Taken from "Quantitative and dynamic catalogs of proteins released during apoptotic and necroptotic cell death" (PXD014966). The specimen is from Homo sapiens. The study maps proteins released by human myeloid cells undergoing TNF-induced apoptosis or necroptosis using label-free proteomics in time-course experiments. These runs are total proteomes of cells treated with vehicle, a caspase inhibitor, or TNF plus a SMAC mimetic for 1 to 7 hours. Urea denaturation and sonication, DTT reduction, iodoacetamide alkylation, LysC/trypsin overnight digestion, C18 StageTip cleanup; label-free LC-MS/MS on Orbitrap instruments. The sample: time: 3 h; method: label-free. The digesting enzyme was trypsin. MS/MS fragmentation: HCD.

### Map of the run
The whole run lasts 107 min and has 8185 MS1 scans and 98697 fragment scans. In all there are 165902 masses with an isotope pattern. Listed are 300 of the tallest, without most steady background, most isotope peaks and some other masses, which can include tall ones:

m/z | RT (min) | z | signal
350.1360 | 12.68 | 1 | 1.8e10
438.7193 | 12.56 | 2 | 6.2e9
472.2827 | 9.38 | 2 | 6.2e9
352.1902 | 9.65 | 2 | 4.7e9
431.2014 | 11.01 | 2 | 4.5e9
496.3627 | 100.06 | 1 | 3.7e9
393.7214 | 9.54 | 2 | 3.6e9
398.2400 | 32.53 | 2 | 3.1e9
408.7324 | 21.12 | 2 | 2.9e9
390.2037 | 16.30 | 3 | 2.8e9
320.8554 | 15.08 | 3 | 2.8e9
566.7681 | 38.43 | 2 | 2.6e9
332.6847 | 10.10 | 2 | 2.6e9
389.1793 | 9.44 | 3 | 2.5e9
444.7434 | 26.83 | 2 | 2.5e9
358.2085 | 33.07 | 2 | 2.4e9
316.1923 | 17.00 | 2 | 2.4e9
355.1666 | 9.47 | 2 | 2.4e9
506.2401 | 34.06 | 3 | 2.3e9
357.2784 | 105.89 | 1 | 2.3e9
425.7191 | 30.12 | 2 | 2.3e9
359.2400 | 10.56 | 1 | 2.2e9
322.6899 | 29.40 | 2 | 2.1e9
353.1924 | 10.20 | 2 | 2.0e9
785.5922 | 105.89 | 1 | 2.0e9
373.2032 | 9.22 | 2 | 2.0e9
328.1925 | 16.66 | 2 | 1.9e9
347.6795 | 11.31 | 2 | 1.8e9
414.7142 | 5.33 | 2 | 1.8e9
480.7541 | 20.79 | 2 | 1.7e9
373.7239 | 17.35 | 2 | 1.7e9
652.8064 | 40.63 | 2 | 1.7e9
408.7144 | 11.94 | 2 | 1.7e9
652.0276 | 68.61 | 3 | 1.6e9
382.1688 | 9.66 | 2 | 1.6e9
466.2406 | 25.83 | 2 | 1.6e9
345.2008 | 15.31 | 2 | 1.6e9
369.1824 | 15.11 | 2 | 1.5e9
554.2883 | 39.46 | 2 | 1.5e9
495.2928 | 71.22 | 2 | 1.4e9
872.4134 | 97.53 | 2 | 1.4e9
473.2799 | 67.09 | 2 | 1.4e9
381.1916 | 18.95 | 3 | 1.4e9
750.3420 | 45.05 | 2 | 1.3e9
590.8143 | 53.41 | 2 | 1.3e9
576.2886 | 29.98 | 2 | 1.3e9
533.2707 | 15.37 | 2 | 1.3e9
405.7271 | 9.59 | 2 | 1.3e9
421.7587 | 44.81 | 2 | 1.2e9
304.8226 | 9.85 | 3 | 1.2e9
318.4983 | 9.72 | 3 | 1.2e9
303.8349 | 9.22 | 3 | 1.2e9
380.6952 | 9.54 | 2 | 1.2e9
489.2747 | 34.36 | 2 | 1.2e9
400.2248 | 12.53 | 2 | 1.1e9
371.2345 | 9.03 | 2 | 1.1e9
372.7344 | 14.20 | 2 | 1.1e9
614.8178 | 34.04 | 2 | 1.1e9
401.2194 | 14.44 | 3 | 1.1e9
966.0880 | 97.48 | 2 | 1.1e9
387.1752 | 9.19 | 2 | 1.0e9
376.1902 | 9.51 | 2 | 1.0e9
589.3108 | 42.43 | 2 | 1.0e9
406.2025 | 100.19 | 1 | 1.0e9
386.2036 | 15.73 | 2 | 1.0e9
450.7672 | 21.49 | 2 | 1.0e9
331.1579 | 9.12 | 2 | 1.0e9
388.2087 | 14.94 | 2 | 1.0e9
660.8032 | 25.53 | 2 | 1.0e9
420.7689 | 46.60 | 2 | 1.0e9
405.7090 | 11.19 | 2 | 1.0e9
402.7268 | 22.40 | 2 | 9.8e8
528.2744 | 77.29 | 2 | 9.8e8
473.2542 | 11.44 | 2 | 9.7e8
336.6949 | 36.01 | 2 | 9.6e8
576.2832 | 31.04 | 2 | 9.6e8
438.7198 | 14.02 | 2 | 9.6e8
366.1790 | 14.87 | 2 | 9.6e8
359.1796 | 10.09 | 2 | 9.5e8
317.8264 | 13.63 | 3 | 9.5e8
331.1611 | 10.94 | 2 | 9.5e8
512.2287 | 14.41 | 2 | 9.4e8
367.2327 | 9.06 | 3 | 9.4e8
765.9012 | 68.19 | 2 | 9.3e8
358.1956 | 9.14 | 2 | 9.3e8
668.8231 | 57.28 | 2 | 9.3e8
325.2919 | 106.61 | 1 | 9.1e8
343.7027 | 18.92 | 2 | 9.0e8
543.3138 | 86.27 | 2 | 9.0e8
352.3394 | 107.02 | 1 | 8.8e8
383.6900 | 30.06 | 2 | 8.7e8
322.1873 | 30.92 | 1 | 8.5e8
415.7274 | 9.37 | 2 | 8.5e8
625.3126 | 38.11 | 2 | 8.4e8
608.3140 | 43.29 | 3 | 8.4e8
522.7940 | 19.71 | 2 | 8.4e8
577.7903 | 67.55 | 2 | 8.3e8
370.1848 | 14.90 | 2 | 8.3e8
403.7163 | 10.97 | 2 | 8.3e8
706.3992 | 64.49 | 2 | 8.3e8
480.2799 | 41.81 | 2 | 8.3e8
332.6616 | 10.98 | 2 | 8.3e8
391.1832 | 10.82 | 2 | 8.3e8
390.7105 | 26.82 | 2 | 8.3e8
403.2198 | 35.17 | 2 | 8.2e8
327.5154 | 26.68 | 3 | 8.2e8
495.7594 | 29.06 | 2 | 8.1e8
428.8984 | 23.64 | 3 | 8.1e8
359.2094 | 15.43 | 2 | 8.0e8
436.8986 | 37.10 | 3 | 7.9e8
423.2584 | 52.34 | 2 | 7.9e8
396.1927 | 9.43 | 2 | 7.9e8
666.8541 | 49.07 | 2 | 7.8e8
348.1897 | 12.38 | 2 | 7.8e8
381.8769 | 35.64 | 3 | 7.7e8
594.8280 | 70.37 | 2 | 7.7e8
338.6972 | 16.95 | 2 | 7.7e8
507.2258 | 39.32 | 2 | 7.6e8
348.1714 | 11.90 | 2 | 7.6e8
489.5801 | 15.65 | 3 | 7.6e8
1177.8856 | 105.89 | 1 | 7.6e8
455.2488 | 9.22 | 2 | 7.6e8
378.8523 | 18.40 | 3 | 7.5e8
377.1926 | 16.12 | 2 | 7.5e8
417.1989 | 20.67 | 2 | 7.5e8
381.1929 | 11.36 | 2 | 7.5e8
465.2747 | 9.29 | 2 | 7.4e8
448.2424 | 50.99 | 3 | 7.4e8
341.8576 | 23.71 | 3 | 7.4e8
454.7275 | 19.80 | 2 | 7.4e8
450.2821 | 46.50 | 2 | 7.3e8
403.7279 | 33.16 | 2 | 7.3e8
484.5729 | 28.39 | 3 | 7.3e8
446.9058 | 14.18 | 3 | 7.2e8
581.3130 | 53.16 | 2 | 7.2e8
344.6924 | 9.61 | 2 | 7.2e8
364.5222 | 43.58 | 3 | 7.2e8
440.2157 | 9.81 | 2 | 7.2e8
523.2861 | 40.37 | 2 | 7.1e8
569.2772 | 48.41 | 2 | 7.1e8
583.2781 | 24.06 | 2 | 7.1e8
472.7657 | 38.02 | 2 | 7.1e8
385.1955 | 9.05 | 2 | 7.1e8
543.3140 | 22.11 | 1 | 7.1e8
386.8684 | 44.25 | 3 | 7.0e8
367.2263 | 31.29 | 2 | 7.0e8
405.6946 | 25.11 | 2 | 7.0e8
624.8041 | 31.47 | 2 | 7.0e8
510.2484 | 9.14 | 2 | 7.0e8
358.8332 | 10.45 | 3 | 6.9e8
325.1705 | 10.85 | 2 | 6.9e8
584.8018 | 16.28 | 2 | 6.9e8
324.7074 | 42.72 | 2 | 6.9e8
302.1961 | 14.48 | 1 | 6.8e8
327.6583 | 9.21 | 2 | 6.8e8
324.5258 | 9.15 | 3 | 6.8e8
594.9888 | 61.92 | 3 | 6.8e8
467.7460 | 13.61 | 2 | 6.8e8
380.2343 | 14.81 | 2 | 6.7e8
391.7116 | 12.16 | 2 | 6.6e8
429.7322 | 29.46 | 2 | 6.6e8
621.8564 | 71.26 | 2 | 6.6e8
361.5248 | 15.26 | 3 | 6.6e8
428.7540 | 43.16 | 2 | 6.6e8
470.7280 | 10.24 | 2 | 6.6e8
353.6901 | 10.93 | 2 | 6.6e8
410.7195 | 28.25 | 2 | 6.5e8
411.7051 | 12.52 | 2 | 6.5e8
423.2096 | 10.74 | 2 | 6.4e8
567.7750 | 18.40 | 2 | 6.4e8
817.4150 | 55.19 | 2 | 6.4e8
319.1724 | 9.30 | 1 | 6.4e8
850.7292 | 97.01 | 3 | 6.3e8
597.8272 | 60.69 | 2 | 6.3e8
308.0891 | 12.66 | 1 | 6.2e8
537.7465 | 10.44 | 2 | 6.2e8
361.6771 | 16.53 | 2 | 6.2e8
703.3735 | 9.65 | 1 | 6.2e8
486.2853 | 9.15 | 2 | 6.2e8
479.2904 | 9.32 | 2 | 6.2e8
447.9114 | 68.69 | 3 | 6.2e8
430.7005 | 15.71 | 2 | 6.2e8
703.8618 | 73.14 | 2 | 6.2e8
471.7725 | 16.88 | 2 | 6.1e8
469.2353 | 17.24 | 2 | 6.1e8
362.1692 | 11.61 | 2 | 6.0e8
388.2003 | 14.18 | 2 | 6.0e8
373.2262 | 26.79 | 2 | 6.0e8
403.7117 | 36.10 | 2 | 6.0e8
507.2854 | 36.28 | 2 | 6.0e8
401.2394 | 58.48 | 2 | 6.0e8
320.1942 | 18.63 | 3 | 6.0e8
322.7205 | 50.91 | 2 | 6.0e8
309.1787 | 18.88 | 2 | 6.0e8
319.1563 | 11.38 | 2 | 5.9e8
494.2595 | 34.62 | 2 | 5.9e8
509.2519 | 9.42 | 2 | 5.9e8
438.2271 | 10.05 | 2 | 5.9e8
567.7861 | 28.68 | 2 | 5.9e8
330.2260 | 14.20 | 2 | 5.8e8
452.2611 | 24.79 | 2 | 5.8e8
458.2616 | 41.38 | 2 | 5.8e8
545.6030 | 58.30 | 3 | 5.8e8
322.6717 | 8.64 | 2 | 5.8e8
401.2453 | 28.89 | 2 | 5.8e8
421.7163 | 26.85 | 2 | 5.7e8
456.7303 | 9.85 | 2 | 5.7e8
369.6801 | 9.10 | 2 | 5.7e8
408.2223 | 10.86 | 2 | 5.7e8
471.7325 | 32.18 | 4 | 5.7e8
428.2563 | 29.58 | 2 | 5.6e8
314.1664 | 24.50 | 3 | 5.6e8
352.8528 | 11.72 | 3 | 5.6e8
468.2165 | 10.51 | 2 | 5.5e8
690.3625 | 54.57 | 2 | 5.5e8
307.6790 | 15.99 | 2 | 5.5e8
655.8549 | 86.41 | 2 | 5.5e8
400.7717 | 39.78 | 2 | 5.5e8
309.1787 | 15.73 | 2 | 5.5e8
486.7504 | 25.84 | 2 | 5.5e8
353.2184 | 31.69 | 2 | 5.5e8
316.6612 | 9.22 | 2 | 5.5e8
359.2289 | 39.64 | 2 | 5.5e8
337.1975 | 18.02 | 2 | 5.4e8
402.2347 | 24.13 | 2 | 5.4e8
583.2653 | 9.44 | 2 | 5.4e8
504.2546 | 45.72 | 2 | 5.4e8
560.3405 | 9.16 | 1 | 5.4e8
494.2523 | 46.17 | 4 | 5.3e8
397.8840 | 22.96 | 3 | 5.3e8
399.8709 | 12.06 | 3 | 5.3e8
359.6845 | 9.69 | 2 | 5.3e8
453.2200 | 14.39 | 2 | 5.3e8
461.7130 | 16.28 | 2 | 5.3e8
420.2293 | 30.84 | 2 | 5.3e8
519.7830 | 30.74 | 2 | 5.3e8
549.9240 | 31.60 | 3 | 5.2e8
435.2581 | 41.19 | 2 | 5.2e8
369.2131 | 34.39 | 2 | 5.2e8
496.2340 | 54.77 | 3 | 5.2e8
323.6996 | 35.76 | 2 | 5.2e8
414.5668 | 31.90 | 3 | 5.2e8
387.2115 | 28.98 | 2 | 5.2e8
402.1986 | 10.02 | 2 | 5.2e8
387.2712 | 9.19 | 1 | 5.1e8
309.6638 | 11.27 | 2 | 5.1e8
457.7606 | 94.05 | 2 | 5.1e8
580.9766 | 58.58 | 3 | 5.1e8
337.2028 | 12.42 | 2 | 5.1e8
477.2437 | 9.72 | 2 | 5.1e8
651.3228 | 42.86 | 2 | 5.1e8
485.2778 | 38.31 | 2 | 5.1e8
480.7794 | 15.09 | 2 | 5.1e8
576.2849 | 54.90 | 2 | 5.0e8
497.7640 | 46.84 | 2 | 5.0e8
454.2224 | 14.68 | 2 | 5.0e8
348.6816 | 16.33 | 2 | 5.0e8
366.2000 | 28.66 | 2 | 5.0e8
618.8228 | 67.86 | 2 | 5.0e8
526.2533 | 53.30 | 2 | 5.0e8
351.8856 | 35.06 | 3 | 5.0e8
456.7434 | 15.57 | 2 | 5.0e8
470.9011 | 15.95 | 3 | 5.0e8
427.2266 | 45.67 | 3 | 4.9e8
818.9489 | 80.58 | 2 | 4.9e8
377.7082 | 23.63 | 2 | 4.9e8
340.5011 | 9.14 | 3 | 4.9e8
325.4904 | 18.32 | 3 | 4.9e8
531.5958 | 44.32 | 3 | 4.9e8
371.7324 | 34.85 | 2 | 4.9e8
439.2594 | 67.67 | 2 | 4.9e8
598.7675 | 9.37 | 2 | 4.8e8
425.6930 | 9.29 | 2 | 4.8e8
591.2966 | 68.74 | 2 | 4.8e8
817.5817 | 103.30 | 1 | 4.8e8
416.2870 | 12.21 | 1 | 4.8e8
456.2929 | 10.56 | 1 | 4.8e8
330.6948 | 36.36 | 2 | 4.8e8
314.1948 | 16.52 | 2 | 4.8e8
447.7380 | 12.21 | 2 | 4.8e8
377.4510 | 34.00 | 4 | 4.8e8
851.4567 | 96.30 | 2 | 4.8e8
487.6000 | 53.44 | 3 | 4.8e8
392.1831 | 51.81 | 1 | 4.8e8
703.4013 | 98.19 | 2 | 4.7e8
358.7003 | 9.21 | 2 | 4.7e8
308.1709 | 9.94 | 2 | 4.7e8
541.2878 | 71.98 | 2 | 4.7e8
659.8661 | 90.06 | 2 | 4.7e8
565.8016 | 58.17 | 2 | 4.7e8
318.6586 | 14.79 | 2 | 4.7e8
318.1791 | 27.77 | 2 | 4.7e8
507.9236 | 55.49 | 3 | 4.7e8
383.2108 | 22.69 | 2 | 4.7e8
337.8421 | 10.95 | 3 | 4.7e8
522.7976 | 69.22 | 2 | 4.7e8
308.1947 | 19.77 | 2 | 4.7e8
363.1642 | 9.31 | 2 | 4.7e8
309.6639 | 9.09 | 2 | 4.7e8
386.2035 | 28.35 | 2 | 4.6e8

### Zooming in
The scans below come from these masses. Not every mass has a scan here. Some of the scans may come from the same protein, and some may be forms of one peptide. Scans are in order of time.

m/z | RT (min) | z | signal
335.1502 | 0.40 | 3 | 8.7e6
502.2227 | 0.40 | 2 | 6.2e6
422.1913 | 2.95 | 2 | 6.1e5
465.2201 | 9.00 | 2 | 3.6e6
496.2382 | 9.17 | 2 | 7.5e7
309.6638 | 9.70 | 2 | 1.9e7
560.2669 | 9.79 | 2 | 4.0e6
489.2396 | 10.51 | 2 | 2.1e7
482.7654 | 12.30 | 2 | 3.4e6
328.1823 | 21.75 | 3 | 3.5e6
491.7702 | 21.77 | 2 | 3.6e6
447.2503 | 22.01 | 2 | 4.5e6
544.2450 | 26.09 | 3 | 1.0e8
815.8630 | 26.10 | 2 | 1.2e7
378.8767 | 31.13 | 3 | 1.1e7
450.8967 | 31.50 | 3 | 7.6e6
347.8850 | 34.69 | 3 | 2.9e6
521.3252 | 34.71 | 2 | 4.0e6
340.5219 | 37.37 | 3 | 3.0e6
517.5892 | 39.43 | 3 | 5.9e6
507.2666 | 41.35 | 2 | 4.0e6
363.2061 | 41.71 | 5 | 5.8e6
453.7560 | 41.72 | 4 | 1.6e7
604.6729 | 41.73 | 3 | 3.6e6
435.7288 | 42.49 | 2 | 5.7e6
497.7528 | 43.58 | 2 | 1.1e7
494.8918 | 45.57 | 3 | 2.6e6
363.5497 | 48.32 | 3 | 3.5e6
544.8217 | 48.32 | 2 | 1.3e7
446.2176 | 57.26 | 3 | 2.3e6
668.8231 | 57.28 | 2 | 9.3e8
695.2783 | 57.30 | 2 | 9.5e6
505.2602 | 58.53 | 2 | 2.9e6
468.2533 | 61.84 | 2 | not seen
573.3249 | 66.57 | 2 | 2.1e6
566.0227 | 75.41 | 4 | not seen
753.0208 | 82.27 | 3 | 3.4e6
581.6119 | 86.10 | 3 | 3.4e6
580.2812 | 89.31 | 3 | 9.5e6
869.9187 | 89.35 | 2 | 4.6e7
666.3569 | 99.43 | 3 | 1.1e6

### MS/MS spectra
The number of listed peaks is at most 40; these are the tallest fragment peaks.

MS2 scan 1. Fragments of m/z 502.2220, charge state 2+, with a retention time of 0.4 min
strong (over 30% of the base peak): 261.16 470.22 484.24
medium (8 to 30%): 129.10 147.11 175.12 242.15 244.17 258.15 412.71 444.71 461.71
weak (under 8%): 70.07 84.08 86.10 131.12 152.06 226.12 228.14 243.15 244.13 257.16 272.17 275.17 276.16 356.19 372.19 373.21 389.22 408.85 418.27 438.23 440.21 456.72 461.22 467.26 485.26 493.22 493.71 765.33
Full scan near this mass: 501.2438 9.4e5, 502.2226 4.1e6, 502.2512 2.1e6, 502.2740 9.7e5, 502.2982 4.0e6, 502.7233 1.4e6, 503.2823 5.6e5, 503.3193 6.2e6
Peak labels: y_1 +R (175.12), y_7++ (444.71), y_7-CH4SO++ (412.71), b_7-CH4SO (765.33), prec-CH4SO++ (470.22), prec-H2O++ (493.22), prec-NH3++ (493.71)
Rank 1: DRESM[+15.9949]GHR (90%)
From: Heterogeneous nuclear ribonucleoprotein F (HNRNPF, P52597)

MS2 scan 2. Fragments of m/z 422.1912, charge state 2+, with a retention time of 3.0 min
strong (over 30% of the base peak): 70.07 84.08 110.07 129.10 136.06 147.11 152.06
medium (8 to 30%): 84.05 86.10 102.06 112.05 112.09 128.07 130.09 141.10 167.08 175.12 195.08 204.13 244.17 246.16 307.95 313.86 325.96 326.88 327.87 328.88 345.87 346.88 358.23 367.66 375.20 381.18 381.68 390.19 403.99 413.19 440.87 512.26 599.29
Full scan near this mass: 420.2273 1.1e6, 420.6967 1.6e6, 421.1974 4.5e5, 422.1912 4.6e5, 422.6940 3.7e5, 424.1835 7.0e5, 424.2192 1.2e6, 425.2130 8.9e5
Peak labels: y_1 +R (175.12), y_2 +A (246.16), y_3 +E (375.20), y_4 +H (512.26), y_5 +S (599.29), prec-CH4SO++ (390.19), prec-H2O++ (413.19), imm P (70.07), imm E-H2O (84.05), imm E (102.06), imm H (110.07), imm R-NH3 (112.09)
Rank 1: M[+15.9949]PSHEAR (99%)
From: Isoform CSBP1 of Mitogen-activated protein kinase 14 (MAPK14, Q16539-2)

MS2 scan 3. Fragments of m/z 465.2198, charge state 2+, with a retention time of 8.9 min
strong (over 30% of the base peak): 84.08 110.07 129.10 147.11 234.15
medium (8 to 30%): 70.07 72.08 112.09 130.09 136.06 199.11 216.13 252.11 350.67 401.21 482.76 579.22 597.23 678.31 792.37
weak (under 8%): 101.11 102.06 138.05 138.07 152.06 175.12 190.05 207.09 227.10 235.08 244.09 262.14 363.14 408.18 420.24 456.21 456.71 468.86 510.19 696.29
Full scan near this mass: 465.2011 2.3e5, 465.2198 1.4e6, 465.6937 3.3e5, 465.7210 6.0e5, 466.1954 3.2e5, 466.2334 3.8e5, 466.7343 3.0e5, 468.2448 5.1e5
Peak labels: y_1 +K (147.11), y_2 +S (234.15), y_4 +SV (420.24), y_7 +NEE (792.37), b_2 +HN (252.11), b_4 +EE (510.19), b_5 +S (597.23), b_6 +V (696.29), y_1-H2O (129.10), y_1-NH3 (130.09), y_2-H2O (216.13), b_2-NH3 (235.08), b_3-H2O (363.14), b_5-H2O (579.22), prec-H2O++ (456.21), prec-NH3++ (456.71), internal NE (244.09), imm V (72.08), imm K-NH3 (84.08), imm K (101.11), imm E (102.06), imm H (110.07)
Rank 1: HNEESVSK (99%)
From: Early endosome antigen 1 (EEA1, Q15075)

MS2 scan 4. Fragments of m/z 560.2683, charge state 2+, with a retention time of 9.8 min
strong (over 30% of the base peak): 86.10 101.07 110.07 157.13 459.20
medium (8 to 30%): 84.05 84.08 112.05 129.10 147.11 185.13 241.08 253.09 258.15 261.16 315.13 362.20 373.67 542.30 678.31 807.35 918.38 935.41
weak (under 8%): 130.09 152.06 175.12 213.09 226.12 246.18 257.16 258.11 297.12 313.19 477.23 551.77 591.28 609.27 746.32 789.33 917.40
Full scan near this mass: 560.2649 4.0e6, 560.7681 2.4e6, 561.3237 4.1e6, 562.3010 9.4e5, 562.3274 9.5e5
Peak labels: y_1 +K (147.11), y_2 +N (261.16), y_3 +T (362.20), y_4 +D (477.23), y_5 +N (591.28), y_6 +S (678.31), y_7 +E (807.35), y_8 +Q (935.41), b_2 +AI (185.13), b_3 +Q (313.19), y_1-H2O (129.10), y_1-NH3 (130.09), y_7-H2O (789.33), y_8-H2O (917.40), y_8-NH3 (918.38), y_8-H2O++ (459.20), a_2 (157.13), internal QE (258.11), imm E-H2O (84.05), imm K-NH3 (84.08), imm L/I (86.10), imm Q (101.07)
Rank 1: AIQESNDTNK (99%)
From: UPF0729 protein C18orf32 (C18orf32, Q8TCD1)

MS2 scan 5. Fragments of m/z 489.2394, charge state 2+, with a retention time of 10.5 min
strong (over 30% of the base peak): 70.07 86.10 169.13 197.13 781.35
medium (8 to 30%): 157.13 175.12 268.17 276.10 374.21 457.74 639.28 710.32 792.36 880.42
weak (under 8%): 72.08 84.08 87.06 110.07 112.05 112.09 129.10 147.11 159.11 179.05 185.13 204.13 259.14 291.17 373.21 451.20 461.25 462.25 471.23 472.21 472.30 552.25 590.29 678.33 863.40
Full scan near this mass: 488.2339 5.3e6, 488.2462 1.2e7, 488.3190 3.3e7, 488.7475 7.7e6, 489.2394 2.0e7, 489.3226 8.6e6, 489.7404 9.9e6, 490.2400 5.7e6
Peak labels: y_1 +K (147.11), y_2 +G (204.13), y_3 +S (291.17), y_4 +C[+57.0215] (451.20), y_5 +T (552.25), y_6 +S (639.28), y_7 +A (710.32), y_8 +A (781.35), y_9 +V (880.42), b_2 +PV (197.13), b_3 +A (268.17), y_1-H2O (129.10), y_9-NH3 (863.40), a_2 (169.13), imm P (70.07), imm V (72.08), imm K-NH3 (84.08)
Rank 1: PVAASTC[+57.0215]SGK (99%)
From: Protein regulator of cytokinesis 1 (PRC1, O43663)

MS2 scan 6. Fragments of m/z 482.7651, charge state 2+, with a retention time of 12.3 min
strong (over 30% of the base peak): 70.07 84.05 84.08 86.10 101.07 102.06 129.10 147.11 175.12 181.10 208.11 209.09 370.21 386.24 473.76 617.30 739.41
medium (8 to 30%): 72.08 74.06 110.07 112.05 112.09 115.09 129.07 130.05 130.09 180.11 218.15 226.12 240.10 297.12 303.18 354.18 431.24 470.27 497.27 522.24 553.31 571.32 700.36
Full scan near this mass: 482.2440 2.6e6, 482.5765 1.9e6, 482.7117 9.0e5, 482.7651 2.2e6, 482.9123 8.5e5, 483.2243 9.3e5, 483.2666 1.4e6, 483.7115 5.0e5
Peak labels: y_1 +K (147.11), y_2 +A (218.15), y_4 +PA (386.24), y_7 +PQQ (739.41), y_7++ (370.21), b_2 +QP (226.12), y_1-H2O (129.10), y_1-NH3 (130.09), y_5-NH3 (497.27), b_2-H2O (208.11), b_2-NH3 (209.09), a_1 (101.07), prec-H2O++ (473.76), internal PQQ (354.18), imm P (70.07), imm Q-NH3 (84.05), imm K-NH3 (84.08)
Rank 1: QPPQQPAAK (99%)
From: Coiled-coil domain-containing protein 86 (CCDC86, Q9H6F5)
Probably mixed in: LRAETEQGEQQR [z=3] - y_1 (175.12), y_2 (303.18), y_3 (431.24), b_4 (470.27), b_5 (571.32), y_5 (617.30), b_6 (700.36)

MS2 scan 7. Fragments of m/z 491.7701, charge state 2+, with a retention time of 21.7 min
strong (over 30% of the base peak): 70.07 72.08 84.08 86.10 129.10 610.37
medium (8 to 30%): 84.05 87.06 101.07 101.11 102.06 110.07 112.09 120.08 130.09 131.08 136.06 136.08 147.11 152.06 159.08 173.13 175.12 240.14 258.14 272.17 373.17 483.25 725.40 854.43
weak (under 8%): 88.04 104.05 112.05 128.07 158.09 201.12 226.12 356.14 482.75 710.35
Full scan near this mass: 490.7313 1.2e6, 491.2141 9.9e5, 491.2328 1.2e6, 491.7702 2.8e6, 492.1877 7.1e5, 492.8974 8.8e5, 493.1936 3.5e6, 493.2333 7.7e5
Peak labels: y_1 +R (175.12), y_2 +P (272.17), y_5 +PQL (610.37), y_6 +D (725.40), y_7 +E (854.43), b_2 +KE (258.14), b_3 +D (373.17), y_1-NH3 (158.09), b_2-H2O (240.14), b_3-NH3 (356.14), a_1 (101.11), prec-NH3++ (483.25), imm P (70.07), imm E-H2O (84.05), imm K-NH3 (84.08), imm L/I (86.10), imm D (88.04), imm Q (101.07), imm E (102.06), imm R-NH3 (112.09)
Rank 1: KEDPQLPR (99%)
From: Stromal membrane-associated protein 2 (SMAP2, Q8WU79)

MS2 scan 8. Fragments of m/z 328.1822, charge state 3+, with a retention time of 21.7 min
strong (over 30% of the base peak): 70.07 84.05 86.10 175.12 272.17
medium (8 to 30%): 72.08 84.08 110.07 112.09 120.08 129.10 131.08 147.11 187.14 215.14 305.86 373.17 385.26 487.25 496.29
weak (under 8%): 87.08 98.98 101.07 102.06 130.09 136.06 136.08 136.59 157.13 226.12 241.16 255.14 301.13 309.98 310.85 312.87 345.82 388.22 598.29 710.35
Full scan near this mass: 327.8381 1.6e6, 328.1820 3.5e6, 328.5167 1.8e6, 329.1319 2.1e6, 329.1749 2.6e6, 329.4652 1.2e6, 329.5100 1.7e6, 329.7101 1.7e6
Same neutral mass as scan 7, at another charge and at about the same time. Shared peaks include scan 7's b_3, y_1 and y_2.
Peak labels: y_1 +R (175.12), y_2 +P (272.17), y_2++ (136.59), y_3 +L (385.26), b_3 +KED (373.17), b_5 +PQ (598.29), y_2-NH3 (255.14), y_4-NH3 (496.29), internal PQ (226.12), imm P (70.07), imm E-H2O (84.05), imm K-NH3 (84.08), imm L/I (86.10), imm Q (101.07), imm E (102.06), imm R-NH3 (112.09)
Rank 1: KEDPQLPR (99%)
From: Stromal membrane-associated protein 2 (SMAP2, Q8WU79)

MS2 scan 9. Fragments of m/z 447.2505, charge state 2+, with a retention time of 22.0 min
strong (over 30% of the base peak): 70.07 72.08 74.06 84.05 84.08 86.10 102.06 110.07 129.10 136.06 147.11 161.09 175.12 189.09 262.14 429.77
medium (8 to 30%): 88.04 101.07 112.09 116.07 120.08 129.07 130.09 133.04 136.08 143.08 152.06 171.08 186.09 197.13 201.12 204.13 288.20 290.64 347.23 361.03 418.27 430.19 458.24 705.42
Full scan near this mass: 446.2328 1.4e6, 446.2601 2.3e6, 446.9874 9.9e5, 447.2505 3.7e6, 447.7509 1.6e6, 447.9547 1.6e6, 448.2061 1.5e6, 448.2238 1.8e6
Peak labels: y_1 +K (147.11), y_3 +TV (347.23), y_4 +A (418.27), y_7 +SSL (705.42), b_2 +TS (189.09), y_1-H2O (129.10), y_1-NH3 (130.09), y_4-NH3++ (201.12), b_2-H2O (171.08), a_1 (74.06), a_2 (161.09), imm V (72.08), imm K-NH3 (84.08), imm L/I (86.10)
Rank 1: TSSSLATVK (99%)
From: U3 small nucleolar RNA-associated protein 14 homolog A (UTP14A, Q9BVJ6) (or a close relative)

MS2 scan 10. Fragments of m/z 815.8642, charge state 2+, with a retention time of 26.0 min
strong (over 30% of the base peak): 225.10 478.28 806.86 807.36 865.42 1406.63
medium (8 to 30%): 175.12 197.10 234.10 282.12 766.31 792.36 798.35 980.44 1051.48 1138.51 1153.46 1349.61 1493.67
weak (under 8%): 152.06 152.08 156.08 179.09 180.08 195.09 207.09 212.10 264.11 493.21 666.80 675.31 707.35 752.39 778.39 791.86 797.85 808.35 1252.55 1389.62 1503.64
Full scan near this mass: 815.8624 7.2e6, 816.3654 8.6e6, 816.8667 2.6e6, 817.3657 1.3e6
Peak labels: y_1 +R (175.12), y_4 +GFV (478.28), y_6 +ND (707.35), y_7 +A (778.39), y_8 +S (865.42), y_9 +D (980.44), y_10 +A (1051.48), y_11 +S (1138.51), y_12 +N (1252.55), y_13 +P (1349.61), y_13++ (675.31), y_14 +G (1406.63), y_15 +S (1493.67), b_2 +HS (225.10), b_3 +G (282.12), b_5 +PN (493.21), b_8 +SAD (766.31), b_12 (1153.46), b_2-H2O (207.09), b_3-H2O (264.11), a_2 (197.10), prec-H2O++ (806.86), internal PN (212.10), prec-H2O++ isotope (807.36)
Rank 1: HSGPNSADSANDGFVR (99%)
From: Heterogeneous nuclear ribonucleoprotein F (HNRNPF, P52597)

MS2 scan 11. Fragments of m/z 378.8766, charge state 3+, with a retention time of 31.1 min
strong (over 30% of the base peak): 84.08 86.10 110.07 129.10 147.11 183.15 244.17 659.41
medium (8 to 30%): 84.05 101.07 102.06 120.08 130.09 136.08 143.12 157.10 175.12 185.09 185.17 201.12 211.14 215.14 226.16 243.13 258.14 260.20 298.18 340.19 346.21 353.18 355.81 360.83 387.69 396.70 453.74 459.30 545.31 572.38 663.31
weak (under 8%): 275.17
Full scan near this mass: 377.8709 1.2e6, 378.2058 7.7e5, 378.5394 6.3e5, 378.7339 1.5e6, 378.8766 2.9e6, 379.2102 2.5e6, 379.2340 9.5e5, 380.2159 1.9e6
Peak labels: y_1 +K (147.11), y_2 +P (244.17), b_2 +PI (211.14), b_3 +E (340.19), b_6++ +VEH (353.18), b_7++ +S (396.70), y_1-H2O (129.10), y_1-NH3 (130.09), y_2-H2O (226.16), y_8-H2O++ (453.74), b_7-H2O++ (387.69), a_2 (183.15), internal IE-CO (215.14), internal IE (243.13), imm E-H2O (84.05), imm K-NH3 (84.08), imm L/I (86.10), imm E (102.06), imm H (110.07)
Rank 1: PIEVEHSVPK (99%)
From: Insulin-like growth factor 2 mRNA-binding protein 3 (IGF2BP3, O00425)

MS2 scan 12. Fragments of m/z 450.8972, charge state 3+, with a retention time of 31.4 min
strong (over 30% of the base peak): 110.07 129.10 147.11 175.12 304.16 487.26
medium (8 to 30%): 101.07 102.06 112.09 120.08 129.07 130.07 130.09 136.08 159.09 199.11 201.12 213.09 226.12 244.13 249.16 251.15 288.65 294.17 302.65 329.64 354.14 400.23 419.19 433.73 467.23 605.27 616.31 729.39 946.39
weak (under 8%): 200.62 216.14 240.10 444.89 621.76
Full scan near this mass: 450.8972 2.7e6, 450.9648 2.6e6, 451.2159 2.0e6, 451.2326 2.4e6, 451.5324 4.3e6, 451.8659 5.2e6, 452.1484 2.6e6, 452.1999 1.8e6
Peak labels: y_1 +R (175.12), y_3 +PQ (400.23), y_3++ (200.62), y_4 +S (487.26), y_5 +E (616.31), y_6 +L (729.39), y_7++ +H (433.73), b_2-NH3 (240.10), b_3-H2O (354.14), b_4-H2O (467.23), b_5-NH3 (605.27), b_5-H2O++ (302.65), a_1 (101.07), prec-H2O+++ (444.89), internal PQ (226.12), internal LH (251.15), imm E (102.06), imm H (110.07), imm R-NH3 (112.09)
Rank 1: QQDLHLESPQR (99%)
From: Coiled-coil domain-containing protein 86 (CCDC86, Q9H6F5)

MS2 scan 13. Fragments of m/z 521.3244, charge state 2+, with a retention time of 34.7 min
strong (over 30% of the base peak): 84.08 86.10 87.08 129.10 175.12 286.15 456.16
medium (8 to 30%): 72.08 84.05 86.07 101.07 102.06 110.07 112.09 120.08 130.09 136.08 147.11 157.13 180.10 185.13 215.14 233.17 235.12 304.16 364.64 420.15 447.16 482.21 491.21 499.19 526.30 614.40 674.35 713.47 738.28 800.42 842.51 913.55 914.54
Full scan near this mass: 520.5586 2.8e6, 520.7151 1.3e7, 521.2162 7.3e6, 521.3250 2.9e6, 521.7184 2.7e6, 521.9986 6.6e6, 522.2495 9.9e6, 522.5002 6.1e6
Peak labels: y_1 +R (175.12), y_5 (614.40), y_6 +V (713.47), y_7 +E (842.51), y_8 +A (913.55), imm V (72.08), imm E-H2O (84.05), imm K-NH3 (84.08), imm L/I (86.10), imm Q (101.07), imm E (102.06), imm R-NH3 (112.09)
Rank 1: KAEVVQVIR (99%)
From: Coiled-coil domain-containing protein 86 (CCDC86, Q9H6F5)

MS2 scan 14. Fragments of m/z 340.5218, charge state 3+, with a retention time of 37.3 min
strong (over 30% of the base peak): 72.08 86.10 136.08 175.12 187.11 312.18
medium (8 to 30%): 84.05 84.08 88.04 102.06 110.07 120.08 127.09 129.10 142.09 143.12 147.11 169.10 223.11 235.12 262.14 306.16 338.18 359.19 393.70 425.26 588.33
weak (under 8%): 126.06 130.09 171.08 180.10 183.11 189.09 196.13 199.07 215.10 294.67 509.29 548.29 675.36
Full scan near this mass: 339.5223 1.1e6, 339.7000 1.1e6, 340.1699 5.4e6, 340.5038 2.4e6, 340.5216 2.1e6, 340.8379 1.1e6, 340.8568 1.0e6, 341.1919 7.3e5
Peak labels: y_1 +K (147.11), y_2 +D (262.14), y_3 +P (359.19), y_3++ (180.10), b_2 +PH (235.12), b_3 +A (306.16), b_5 +LE (548.29), y_1-H2O (129.10), y_1-NH3 (130.09), imm E-H2O (84.05), imm K-NH3 (84.08), imm L/I (86.10), imm D (88.04), imm E (102.06), imm H (110.07)
Rank 1: PHALELPDK (90%)
From: Ribosomal protein uL30-like (RPL7L1, Q6DKI1)

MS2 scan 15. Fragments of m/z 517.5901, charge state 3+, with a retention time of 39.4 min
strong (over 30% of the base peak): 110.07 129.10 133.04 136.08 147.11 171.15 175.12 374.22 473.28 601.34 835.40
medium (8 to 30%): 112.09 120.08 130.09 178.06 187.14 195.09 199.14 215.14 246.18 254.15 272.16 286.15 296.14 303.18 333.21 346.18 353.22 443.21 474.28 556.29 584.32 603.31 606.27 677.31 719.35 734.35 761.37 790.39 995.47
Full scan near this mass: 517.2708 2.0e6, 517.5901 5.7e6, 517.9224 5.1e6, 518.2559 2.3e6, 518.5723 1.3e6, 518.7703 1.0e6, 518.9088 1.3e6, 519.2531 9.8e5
Peak labels: y_1 +R (175.12), y_2 +Q (303.18), y_3 +A (374.22), y_4 +V (473.28), y_5 +Q (601.34), y_6 +C[+57.0215] (761.37), y_8 +YA (995.47), b_2 +IT (215.14), b_3 +G (272.16), b_5 +HF (556.29), b_6 +Y (719.35), b_7 +A (790.39), y_2-NH3 (286.15), y_5-NH3 (584.32), b_3-H2O (254.15), a_2 (187.14), internal GH (195.09), internal TGH (296.14), internal TGHF (443.21), imm H (110.07), imm R-NH3 (112.09), imm F (120.08), imm C(cam) (133.04), imm Y (136.08)
Rank 1: ITGHFYAC[+57.0215]QVAQR (99%)
From: Insulin-like growth factor 2 mRNA-binding protein 3 (IGF2BP3, O00425)

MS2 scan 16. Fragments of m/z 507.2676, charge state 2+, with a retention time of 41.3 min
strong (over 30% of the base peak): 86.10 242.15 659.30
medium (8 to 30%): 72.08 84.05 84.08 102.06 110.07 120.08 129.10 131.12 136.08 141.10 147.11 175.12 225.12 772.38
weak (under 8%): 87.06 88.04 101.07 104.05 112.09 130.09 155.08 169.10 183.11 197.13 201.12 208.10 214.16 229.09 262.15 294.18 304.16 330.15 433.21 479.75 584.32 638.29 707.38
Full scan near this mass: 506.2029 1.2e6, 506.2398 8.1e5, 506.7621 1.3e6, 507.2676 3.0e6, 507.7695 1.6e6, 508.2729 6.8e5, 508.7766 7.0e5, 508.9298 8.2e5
Peak labels: y_1 +R (175.12), y_2 +E (304.16), y_3 +E (433.21), y_5 +PE (659.30), y_5++ (330.15), y_6 +I (772.38), b_2 +LQ (242.15), b_2-NH3 (225.12), a_2 (214.16), imm E-H2O (84.05), imm L/I (86.10), imm Q (101.07), imm E (102.06), imm R-NH3 (112.09)
Rank 1: LQIPEEER (99%)
From: Protein regulator of cytokinesis 1 (PRC1, O43663)

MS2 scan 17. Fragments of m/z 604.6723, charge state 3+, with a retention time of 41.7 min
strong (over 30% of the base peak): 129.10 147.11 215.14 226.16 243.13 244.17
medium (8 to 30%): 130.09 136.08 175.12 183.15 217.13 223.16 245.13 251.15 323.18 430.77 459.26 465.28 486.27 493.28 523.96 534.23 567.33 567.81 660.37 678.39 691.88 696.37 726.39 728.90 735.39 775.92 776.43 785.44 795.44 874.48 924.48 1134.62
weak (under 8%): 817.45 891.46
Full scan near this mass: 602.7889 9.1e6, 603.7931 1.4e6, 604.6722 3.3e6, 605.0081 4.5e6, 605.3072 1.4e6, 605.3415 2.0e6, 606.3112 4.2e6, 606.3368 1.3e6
Compared with scan 11, the neutral mass is about 677.39 Da heavier. The peaks in common include scan 11's y_1 and y_2. Moved by the same mass, divided by the ion's charge: that scan's b_6++ to 691.88 (b_12++ here), b_7++ to 735.39 (b_13++ here).
Peak labels: y_1 +K (147.11), y_2 +P (244.17), y_5 +HSV (567.33), y_6 +E (696.37), y_7 +V (795.44), y_8 +E (924.48), y_10 +PI (1134.62), y_10++ (567.81), y_12++ +GK (660.37), y_13++ +H (728.90), y_13+++ (486.27), y_14++ +L (785.44), y_14+++ (523.96), b_2 +IE (243.13), b_4 +LH (493.28), b_6 +GK (678.39), b_12++ (691.88), b_13++ +S (735.39), y_1-H2O (129.10), y_1-NH3 (130.09), y_2-H2O (226.16), b_13-H2O++ (726.39), b_14-H2O++ (775.92), a_2 (215.14), a_4 (465.28), internal LH-CO (223.16), internal LH (251.15), internal HGK (323.18), b_14-H2O++ isotope (776.43)
Rank 1: IELHGKPIEVEHSVPK (99%)
From: Insulin-like growth factor 2 mRNA-binding protein 3 (IGF2BP3, O00425)

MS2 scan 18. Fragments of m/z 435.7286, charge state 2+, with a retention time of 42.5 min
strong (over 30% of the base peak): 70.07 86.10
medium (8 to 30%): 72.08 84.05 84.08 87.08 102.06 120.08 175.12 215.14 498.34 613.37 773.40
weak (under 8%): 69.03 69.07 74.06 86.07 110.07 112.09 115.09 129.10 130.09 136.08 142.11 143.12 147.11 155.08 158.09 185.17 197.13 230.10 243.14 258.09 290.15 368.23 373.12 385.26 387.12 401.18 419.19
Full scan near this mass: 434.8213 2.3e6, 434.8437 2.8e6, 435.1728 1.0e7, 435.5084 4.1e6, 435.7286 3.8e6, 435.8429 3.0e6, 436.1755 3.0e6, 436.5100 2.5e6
Peak labels: y_1 +R (175.12), y_3 +PL (385.26), y_4 +L (498.34), y_5 +D (613.37), y_6 +C[+57.0215] (773.40), b_2 +PC[+57.0215] (258.09), b_3 +D (373.12), y_1-NH3 (158.09), y_3-NH3 (368.23), a_2 (230.10), imm P (70.07), imm L/I (86.10), imm R-NH3 (112.09)
Rank 1: PC[+57.0215]DLPLR (98%)
From: Insulin-like growth factor 2 mRNA-binding protein 3 (IGF2BP3, O00425)

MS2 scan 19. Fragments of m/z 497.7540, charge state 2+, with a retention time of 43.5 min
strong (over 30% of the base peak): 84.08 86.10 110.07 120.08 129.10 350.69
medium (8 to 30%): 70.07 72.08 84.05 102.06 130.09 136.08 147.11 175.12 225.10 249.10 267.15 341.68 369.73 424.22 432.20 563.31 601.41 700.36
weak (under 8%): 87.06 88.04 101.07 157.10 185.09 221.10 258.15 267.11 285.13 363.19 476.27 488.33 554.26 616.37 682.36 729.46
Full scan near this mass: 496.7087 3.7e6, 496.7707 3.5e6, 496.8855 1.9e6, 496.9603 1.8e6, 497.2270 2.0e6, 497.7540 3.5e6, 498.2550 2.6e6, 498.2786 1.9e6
Peak labels: y_1 +K (147.11), y_3 +SE (363.19), y_4 +L (476.27), y_5 +S (563.31), y_6 +H (700.36), y_6++ (350.69), y_7++ +F (424.22), b_3 +FFH (432.20), y_1-H2O (129.10), y_1-NH3 (130.09), y_2-H2O (258.15), y_6-H2O (682.36), y_6-H2O++ (341.68), a_2 (267.15), internal HS (225.10), internal FH (285.13), imm E-H2O (84.05), imm K-NH3 (84.08), imm L/I (86.10), imm E (102.06), imm H (110.07), imm F (120.08)
Rank 1: FFHSLSEK (99%)
From: Thioredoxin (TXN, P10599)

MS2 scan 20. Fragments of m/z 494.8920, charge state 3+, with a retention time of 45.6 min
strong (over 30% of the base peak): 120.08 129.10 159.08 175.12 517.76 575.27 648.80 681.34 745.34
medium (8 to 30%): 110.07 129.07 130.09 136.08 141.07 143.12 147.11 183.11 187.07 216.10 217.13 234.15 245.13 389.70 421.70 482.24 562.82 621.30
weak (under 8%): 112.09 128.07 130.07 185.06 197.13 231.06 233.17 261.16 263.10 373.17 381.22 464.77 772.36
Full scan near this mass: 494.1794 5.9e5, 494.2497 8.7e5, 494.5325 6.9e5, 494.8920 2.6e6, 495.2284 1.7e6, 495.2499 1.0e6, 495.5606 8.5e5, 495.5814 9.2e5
Peak labels: y_1 +R (175.12), y_5 (621.30), y_8++ +GER (482.24), y_9++ +A (517.76), y_10++ +D (575.27), y_11++ +F (648.80), b_2 +DA (187.07), a_2 (159.08), internal AG (129.07), internal FD (263.10), imm R-NH3 (112.09), imm F (120.08)
Rank 1: DAFDAGERPSFDR (99%)
From: Rho GTPase-activating protein 25 (ARHGAP25, P42331)

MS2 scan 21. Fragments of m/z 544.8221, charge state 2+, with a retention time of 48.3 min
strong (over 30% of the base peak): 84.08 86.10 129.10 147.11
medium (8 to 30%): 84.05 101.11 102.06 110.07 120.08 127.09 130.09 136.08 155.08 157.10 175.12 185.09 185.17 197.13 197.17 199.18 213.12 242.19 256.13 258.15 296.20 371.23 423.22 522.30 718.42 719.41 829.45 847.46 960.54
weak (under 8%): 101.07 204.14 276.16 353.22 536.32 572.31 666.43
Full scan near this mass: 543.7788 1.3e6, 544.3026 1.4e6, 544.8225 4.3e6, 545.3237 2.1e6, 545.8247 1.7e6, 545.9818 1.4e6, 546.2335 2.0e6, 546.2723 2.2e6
Peak labels: y_1 +K (147.11), y_2 +E (276.16), y_3 +F (423.22), y_4 +V (522.30), y_6 +PV (718.42), y_7 +E (847.46), y_8 +L (960.54), b_2 +KL (242.19), b_3 +E (371.23), b_6 +PVV (666.43), y_1-H2O (129.10), y_1-NH3 (130.09), y_2-H2O (258.15), y_7-H2O (829.45), b_3-H2O (353.22), a_1 (101.11), prec-NH3++ (536.32), internal PV (197.13), internal PVV (296.20), internal PVVFE (572.31), imm E-H2O (84.05), imm K-NH3 (84.08), imm L/I (86.10), imm E (102.06), imm F (120.08)
Rank 1: KLEPVVFEK (99%)
From: Stromal membrane-associated protein 2 (SMAP2, Q8WU79)

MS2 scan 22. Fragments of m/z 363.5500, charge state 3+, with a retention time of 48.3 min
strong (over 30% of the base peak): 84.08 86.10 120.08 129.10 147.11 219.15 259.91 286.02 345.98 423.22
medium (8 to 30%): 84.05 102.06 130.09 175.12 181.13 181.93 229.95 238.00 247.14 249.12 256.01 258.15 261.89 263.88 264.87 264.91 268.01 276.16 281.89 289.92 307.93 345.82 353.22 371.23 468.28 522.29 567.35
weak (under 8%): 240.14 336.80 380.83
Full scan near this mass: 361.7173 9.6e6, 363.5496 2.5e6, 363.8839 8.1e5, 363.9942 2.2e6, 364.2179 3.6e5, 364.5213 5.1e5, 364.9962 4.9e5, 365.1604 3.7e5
The same neutral mass as scan 21, at another charge and at about the same time. The peaks in common include that scan's b_3, y_1, y_2, y_3 and y_4.
Peak labels: y_1 +K (147.11), y_2 +E (276.16), y_3 +F (423.22), y_4 +V (522.29), b_3 +KLE (371.23), b_4 +P (468.28), b_5 +V (567.35), y_1-H2O (129.10), y_1-NH3 (130.09), y_2-H2O (258.15), b_3-H2O (353.22), imm E-H2O (84.05), imm K-NH3 (84.08), imm L/I (86.10), imm E (102.06), imm F (120.08)
Rank 1: KLEPVVFEK (99%)
From: Stromal membrane-associated protein 2 (SMAP2, Q8WU79)

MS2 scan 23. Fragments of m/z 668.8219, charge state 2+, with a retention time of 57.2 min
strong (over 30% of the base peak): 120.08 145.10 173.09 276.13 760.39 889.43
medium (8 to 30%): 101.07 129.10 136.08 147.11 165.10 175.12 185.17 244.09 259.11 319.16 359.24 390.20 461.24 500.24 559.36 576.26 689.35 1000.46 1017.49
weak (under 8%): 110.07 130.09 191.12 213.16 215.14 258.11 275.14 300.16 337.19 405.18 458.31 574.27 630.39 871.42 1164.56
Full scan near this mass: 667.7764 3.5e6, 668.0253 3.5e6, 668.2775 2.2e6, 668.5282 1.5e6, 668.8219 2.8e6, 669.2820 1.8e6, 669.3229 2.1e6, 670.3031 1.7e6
Peak labels: y_1 +K (147.11), y_3 +GD (319.16), y_4 +A (390.20), y_5 +A (461.24), y_6 +D (576.26), y_7 +L (689.35), y_8 +A (760.39), y_9 +E (889.43), y_10 +Q (1017.49), y_11 +F (1164.56), b_2 +TA (173.09), y_1-H2O (129.10), y_1-NH3 (130.09), y_9-H2O (871.42), y_10-H2O++ (500.24), y_11-NH3++ (574.27), a_2 (145.10), internal AGD (244.09), internal QE (258.11), internal FQ (276.13), internal FQE (405.18), imm Q (101.07), imm F (120.08)
Rank 1: TAFQEALDAAGDK (99%)
From: Thioredoxin (TXN, P10599)

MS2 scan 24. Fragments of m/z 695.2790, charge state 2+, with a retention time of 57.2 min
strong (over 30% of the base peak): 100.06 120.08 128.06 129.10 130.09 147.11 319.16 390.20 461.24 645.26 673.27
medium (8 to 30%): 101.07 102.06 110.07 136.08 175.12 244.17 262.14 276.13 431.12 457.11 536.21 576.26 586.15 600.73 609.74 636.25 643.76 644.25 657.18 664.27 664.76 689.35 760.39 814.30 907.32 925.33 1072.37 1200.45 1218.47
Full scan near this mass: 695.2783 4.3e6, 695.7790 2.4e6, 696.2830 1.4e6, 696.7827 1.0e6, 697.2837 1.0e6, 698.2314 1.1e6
Relative to scan 23, this peptide measures about 52.91 Da heavier. The peaks in common include that scan's y_1, y_3, y_4, y_5, y_6, y_7 and y_8.
Peak labels: y_1 +K (147.11), y_2 +D (262.14), y_3 +G (319.16), y_4 +A (390.20), y_5 +A (461.24), y_6 +D (576.26), y_7 +L (689.35), y_8 +A (760.39), b_7 (814.30), y_1-H2O (129.10), y_1-NH3 (130.09), y_11-NH3 (1200.45), y_11-NH3++ (600.73), imm Q (101.07), imm F (120.08)
Rank 1: TAFQEALDAAGDK with an iron(III) ion in place of three protons (+52.911 Da) (unlocalised) (90%)
From: Thioredoxin (TXN, P10599)

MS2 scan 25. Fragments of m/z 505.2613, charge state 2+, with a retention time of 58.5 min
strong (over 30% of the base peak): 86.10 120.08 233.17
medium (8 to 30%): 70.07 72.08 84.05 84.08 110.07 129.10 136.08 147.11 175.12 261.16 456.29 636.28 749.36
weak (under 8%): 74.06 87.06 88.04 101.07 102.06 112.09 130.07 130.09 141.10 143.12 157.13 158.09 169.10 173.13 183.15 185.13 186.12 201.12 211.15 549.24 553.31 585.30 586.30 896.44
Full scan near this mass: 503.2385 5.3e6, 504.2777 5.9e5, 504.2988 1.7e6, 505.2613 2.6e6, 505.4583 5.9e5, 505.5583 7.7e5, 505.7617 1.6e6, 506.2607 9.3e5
Peak labels: y_1 +R (175.12), y_4 +NME (549.24), y_5 +S (636.28), y_6 +L (749.36), y_7 +F (896.44), b_2 +LF (261.16), y_1-NH3 (158.09), a_2 (233.17), internal LS-CO (173.13), internal LS (201.12), imm E-H2O (84.05), imm L/I (86.10), imm N (87.06), imm E (102.06), imm R-NH3 (112.09), imm F (120.08)
Rank 1: LFLSNMER (99%)
From: Inositol monophosphatase 2 (IMPA2, O14732)

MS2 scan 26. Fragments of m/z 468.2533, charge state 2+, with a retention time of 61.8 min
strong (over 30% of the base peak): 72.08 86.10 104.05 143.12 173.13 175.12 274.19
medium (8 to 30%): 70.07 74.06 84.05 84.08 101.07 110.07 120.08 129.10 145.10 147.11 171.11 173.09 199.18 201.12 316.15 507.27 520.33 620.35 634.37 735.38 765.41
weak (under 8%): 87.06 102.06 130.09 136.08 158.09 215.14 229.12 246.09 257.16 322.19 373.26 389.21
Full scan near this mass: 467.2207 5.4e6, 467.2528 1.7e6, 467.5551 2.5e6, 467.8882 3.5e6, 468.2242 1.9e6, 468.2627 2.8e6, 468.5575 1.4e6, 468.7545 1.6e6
Peak labels: y_1 +R (175.12), y_2 +F (322.19), y_4 +NA (507.27), y_5 +I (620.35), y_6 +D (735.38), b_2 +SL (201.12), b_3 +D (316.15), y_1-NH3 (158.09), a_2 (173.13), internal LD (229.12), imm L/I (86.10), imm N (87.06), imm F (120.08)
Rank 1: SLDINAFR (99%)
From: Stromal membrane-associated protein 2 (SMAP2, Q8WU79)

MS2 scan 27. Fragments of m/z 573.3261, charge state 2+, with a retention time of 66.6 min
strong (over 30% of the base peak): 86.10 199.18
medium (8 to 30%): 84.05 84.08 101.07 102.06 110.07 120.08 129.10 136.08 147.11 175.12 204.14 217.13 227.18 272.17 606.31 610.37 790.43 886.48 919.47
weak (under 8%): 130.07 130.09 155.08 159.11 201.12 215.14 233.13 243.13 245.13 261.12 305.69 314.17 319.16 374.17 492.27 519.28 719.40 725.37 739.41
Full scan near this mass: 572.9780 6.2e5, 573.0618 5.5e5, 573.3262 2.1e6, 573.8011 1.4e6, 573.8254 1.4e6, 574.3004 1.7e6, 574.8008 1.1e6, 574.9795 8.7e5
Peak labels: y_1 +K (147.11), y_2 +G (204.14), y_3 +D (319.16), y_5 +SL (519.28), y_6 +S (606.31), y_7 +I (719.40), y_8 +A (790.43), y_9 +E (919.47), b_2 +LL (227.18), y_1-H2O (129.10), y_1-NH3 (130.09), a_2 (199.18), internal IS (201.12), internal LE-CO (215.14), internal LE (243.13), internal LEA (314.17), imm E-H2O (84.05), imm K-NH3 (84.08), imm L/I (86.10), imm E (102.06)
Rank 1: LLEAISSLDGK (99%)
From: U3 small nucleolar RNA-associated protein 14 homolog A (UTP14A, Q9BVJ6)

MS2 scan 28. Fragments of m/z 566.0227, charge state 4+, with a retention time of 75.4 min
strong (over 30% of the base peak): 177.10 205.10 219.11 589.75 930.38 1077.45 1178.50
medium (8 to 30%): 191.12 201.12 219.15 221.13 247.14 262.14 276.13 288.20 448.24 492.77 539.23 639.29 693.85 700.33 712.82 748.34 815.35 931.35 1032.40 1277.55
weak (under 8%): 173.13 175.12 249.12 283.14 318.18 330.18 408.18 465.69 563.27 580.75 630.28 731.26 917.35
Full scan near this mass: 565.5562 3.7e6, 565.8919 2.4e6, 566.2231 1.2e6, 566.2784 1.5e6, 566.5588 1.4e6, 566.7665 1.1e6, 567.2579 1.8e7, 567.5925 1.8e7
Peak labels: nothing assigned
Rank 1: no confident match

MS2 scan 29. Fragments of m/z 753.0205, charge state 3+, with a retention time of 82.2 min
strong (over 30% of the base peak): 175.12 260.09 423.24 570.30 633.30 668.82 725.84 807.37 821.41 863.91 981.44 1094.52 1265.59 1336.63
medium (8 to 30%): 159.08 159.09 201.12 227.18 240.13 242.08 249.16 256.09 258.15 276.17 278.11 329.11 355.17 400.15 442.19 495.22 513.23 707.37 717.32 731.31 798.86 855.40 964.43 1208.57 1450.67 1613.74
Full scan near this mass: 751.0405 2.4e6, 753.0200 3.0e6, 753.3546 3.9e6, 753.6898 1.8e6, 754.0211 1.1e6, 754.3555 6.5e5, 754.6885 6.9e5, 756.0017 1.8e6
Peak labels: y_1 +R (175.12), y_2 +T (276.17), y_3 +F (423.24), y_4 +F (570.30), y_5 +H (707.37), y_6 +N (821.41), y_7 +C[+57.0215] (981.44), y_8 +I (1094.52), y_9 +N (1208.57), y_10 +G (1265.59), y_10++ (633.30), y_11 +A (1336.63), y_11++ (668.82), y_12 +N (1450.67), y_12++ (725.84), y_13 +Y (1613.74), y_13++ (807.37), y_14++ +L (863.91), b_2 +AS (159.08), y_12-NH3++ (717.32), y_13-NH3++ (798.86), y_14-NH3++ (855.40), b_3-H2O (256.09), b_5-H2O (400.15), b_6-H2O (513.23), internal SL (201.12), internal LL (227.18), internal GSL-H2O (240.13), internal SDG-H2O (242.08), internal GSL (258.15), internal SDG (260.09), internal YN (278.11)
Rank 1: ASDGSLLYNAGNIC[+57.0215]NHFFTR (99%)
From: UDP-N-acetylhexosamine pyrophosphorylase-like protein 1 (UAP1L1, Q3KQV9)

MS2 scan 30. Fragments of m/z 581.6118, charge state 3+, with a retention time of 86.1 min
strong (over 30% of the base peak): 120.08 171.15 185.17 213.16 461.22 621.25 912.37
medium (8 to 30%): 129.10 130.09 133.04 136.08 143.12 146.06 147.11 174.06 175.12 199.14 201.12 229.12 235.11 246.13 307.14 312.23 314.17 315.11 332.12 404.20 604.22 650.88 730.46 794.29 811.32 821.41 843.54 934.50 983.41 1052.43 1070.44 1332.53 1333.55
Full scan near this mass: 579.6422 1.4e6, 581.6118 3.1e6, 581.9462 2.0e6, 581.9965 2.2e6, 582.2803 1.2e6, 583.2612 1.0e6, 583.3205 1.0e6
Peak labels: y_1 +K (147.11), y_2 +C[+57.0215] (307.14), y_3 +P (404.20), y_4 +G (461.22), y_5 +C[+57.0215] (621.25), y_6 +W[+3.9949] (811.32), y_7 +T (912.37), y_8 +A (983.41), y_9 +S (1070.44), y_11 +DF (1332.53), b_2 +LV (213.16), b_3 +V (312.23), y_1-H2O (129.10), y_1-NH3 (130.09), y_5-NH3 (604.22), y_6-NH3 (794.29), y_9-H2O (1052.43), a_2 (185.17), internal VV-CO (171.15), internal VV (199.14), internal FS (235.11), internal VVD (314.17), internal C[+57.0215]GP (315.11), imm F (120.08), imm C(cam) (133.04)
Rank 1: LVVVDFSATW[+3.9949]C[+57.0215]GPC[+57.0215]K (90%)
From: Thioredoxin (TXN, P10599)

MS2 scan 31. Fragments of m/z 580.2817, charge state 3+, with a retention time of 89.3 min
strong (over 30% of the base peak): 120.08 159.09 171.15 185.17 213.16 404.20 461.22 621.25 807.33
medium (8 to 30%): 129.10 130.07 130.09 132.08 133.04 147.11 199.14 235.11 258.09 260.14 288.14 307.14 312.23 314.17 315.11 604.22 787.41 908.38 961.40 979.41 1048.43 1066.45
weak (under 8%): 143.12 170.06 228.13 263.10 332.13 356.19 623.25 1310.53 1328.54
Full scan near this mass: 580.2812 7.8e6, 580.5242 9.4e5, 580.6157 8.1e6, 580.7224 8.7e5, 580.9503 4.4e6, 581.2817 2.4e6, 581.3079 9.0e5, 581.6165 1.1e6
Compared with scan 30, this peptide measures about 3.99 Da lighter. Shared peaks include scan 30's b_2, b_3, y_1, y_2, y_3, y_4 and y_5. Moved by the same mass: that scan's y_6 to 807.33, y_7 to 908.38, y_8 to 979.41, y_9 to 1066.45, y_11 to 1328.54.
Peak labels: y_1 +K (147.11), y_2 +C[+57.0215] (307.14), y_3 +P (404.20), y_4 +G (461.22), y_5 +C[+57.0215] (621.25), y_6 +W (807.33), y_7 +T (908.38), y_8 +A (979.41), y_9 +S (1066.45), y_11 +DF (1328.54), b_2 +LV (213.16), b_3 +V (312.23), y_1-H2O (129.10), y_1-NH3 (130.09), y_5-NH3 (604.22), y_8-H2O (961.40), y_9-H2O (1048.43), y_11-H2O (1310.53), a_2 (185.17), internal VV-CO (171.15), internal VV (199.14), internal FS (235.11), internal PC[+57.0215] (258.09), internal TW-CO (260.14), internal DF (263.10), internal TW (288.14), internal VVD (314.17), internal C[+57.0215]GP (315.11), imm F (120.08), imm C(cam) (133.04), imm W (159.09)
Rank 1: LVVVDFSATWC[+57.0215]GPC[+57.0215]K (99%)
From: Thioredoxin (TXN, P10599)

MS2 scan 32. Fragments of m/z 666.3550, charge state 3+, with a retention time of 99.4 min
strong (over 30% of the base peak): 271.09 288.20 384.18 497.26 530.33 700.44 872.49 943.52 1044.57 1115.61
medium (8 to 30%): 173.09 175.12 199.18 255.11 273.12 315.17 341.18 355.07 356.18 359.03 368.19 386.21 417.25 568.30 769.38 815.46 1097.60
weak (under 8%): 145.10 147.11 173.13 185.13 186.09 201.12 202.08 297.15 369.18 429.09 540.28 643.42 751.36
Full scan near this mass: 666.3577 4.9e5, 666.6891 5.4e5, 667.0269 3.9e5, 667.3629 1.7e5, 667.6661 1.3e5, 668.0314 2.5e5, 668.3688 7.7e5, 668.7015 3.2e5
Peak labels: nothing assigned
Rank 1: unassigned

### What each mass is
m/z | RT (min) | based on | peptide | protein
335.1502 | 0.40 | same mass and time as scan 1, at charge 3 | DRESM[+15.9949]GHR | HNRNPF
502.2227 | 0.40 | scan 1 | DRESM[+15.9949]GHR | HNRNPF
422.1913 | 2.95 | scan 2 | M[+15.9949]PSHEAR | MAPK14
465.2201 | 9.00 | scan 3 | HNEESVSK | EEA1
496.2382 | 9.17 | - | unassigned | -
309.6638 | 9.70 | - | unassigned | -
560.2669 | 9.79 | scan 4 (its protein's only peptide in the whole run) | AIQESNDTNK | C18orf32 (rests on one peptide)
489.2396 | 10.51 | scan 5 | PVAASTC[+57.0215]SGK | PRC1
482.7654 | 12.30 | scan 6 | QPPQQPAAK | CCDC86
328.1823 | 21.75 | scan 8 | KEDPQLPR | SMAP2
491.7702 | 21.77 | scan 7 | KEDPQLPR | SMAP2
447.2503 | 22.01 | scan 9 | TSSSLATVK | UTP14A (or a close relative)
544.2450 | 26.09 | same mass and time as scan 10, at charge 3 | HSGPNSADSANDGFVR | HNRNPF
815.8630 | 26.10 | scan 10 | HSGPNSADSANDGFVR | HNRNPF
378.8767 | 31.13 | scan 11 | PIEVEHSVPK | IGF2BP3
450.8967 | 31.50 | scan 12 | QQDLHLESPQR | CCDC86
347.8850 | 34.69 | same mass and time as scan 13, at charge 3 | KAEVVQVIR | CCDC86
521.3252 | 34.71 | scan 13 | KAEVVQVIR | CCDC86
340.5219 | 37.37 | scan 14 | PHALELPDK | RPL7L1
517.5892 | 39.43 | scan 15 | ITGHFYAC[+57.0215]QVAQR | IGF2BP3
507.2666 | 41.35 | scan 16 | LQIPEEER | PRC1
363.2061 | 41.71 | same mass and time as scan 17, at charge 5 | IELHGKPIEVEHSVPK | IGF2BP3
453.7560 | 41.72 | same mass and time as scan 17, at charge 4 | IELHGKPIEVEHSVPK | IGF2BP3
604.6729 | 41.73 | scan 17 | IELHGKPIEVEHSVPK | IGF2BP3
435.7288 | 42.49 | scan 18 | PC[+57.0215]DLPLR | IGF2BP3
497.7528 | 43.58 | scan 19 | FFHSLSEK | TXN
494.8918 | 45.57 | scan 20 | DAFDAGERPSFDR | ARHGAP25
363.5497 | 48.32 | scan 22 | KLEPVVFEK | SMAP2
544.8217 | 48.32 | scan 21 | KLEPVVFEK | SMAP2
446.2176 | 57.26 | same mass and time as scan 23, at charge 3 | TAFQEALDAAGDK | TXN
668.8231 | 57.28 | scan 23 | TAFQEALDAAGDK | TXN
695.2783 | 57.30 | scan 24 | TAFQEALDAAGDK with an iron(III) ion in place of three protons (+52.911 Da) (unlocalised) | TXN
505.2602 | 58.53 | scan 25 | LFLSNMER | IMPA2
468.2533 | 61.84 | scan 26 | SLDINAFR | SMAP2
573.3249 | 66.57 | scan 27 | LLEAISSLDGK | UTP14A
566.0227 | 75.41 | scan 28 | unassigned | -
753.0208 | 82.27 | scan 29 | ASDGSLLYNAGNIC[+57.0215]NHFFTR | UAP1L1
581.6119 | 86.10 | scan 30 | LVVVDFSATW[+3.9949]C[+57.0215]GPC[+57.0215]K | TXN
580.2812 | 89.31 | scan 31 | LVVVDFSATWC[+57.0215]GPC[+57.0215]K | TXN
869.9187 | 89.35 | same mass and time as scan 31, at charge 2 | LVVVDFSATWC[+57.0215]GPC[+57.0215]K | TXN
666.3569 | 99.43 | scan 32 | unassigned | -

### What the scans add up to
- Scans 1 and 10: 2 peptides of Heterogeneous nuclear ribonucleoprotein F (HNRNPF, P52597). These scans cover residues 74-81 and 99-114 of its 415 residues.
- Scans 5 and 16: 2 peptides of Protein regulator of cytokinesis 1 (PRC1, O43663). These scans cover residues 250-257 and 525-534 of its 620 residues.
- Scans 6, 12 and 13: 3 peptides of Coiled-coil domain-containing protein 86 (CCDC86, Q9H6F5). These scans cover residues 95-105, 315-323 and 351-359 of its 360 residues.
- Scans 7, 8, 21, 22 and 26: 3 peptides of Stromal membrane-associated protein 2 (SMAP2, Q8WU79). These scans cover residues 127-134, 152-160 and 167-174 of its 429 residues.
- Scans 9 and 27: 2 peptides of U3 small nucleolar RNA-associated protein 14 homolog A (UTP14A, Q9BVJ6). These scans cover residues 46-56 and 96-104 of its 771 residues. 1 of the peptides could also come from a close relative.
- Scans 11, 15, 17 and 18: 4 peptides of Insulin-like growth factor 2 mRNA-binding protein 3 (IGF2BP3, O00425). These scans cover residues 61-76, 193-199 and 539-551 of its 579 residues.
- Scans 19, 23, 24, 30 and 31: 3 peptides of Thioredoxin (TXN, P10599). These scans cover residues 9-36 and 41-48 of its 105 residues.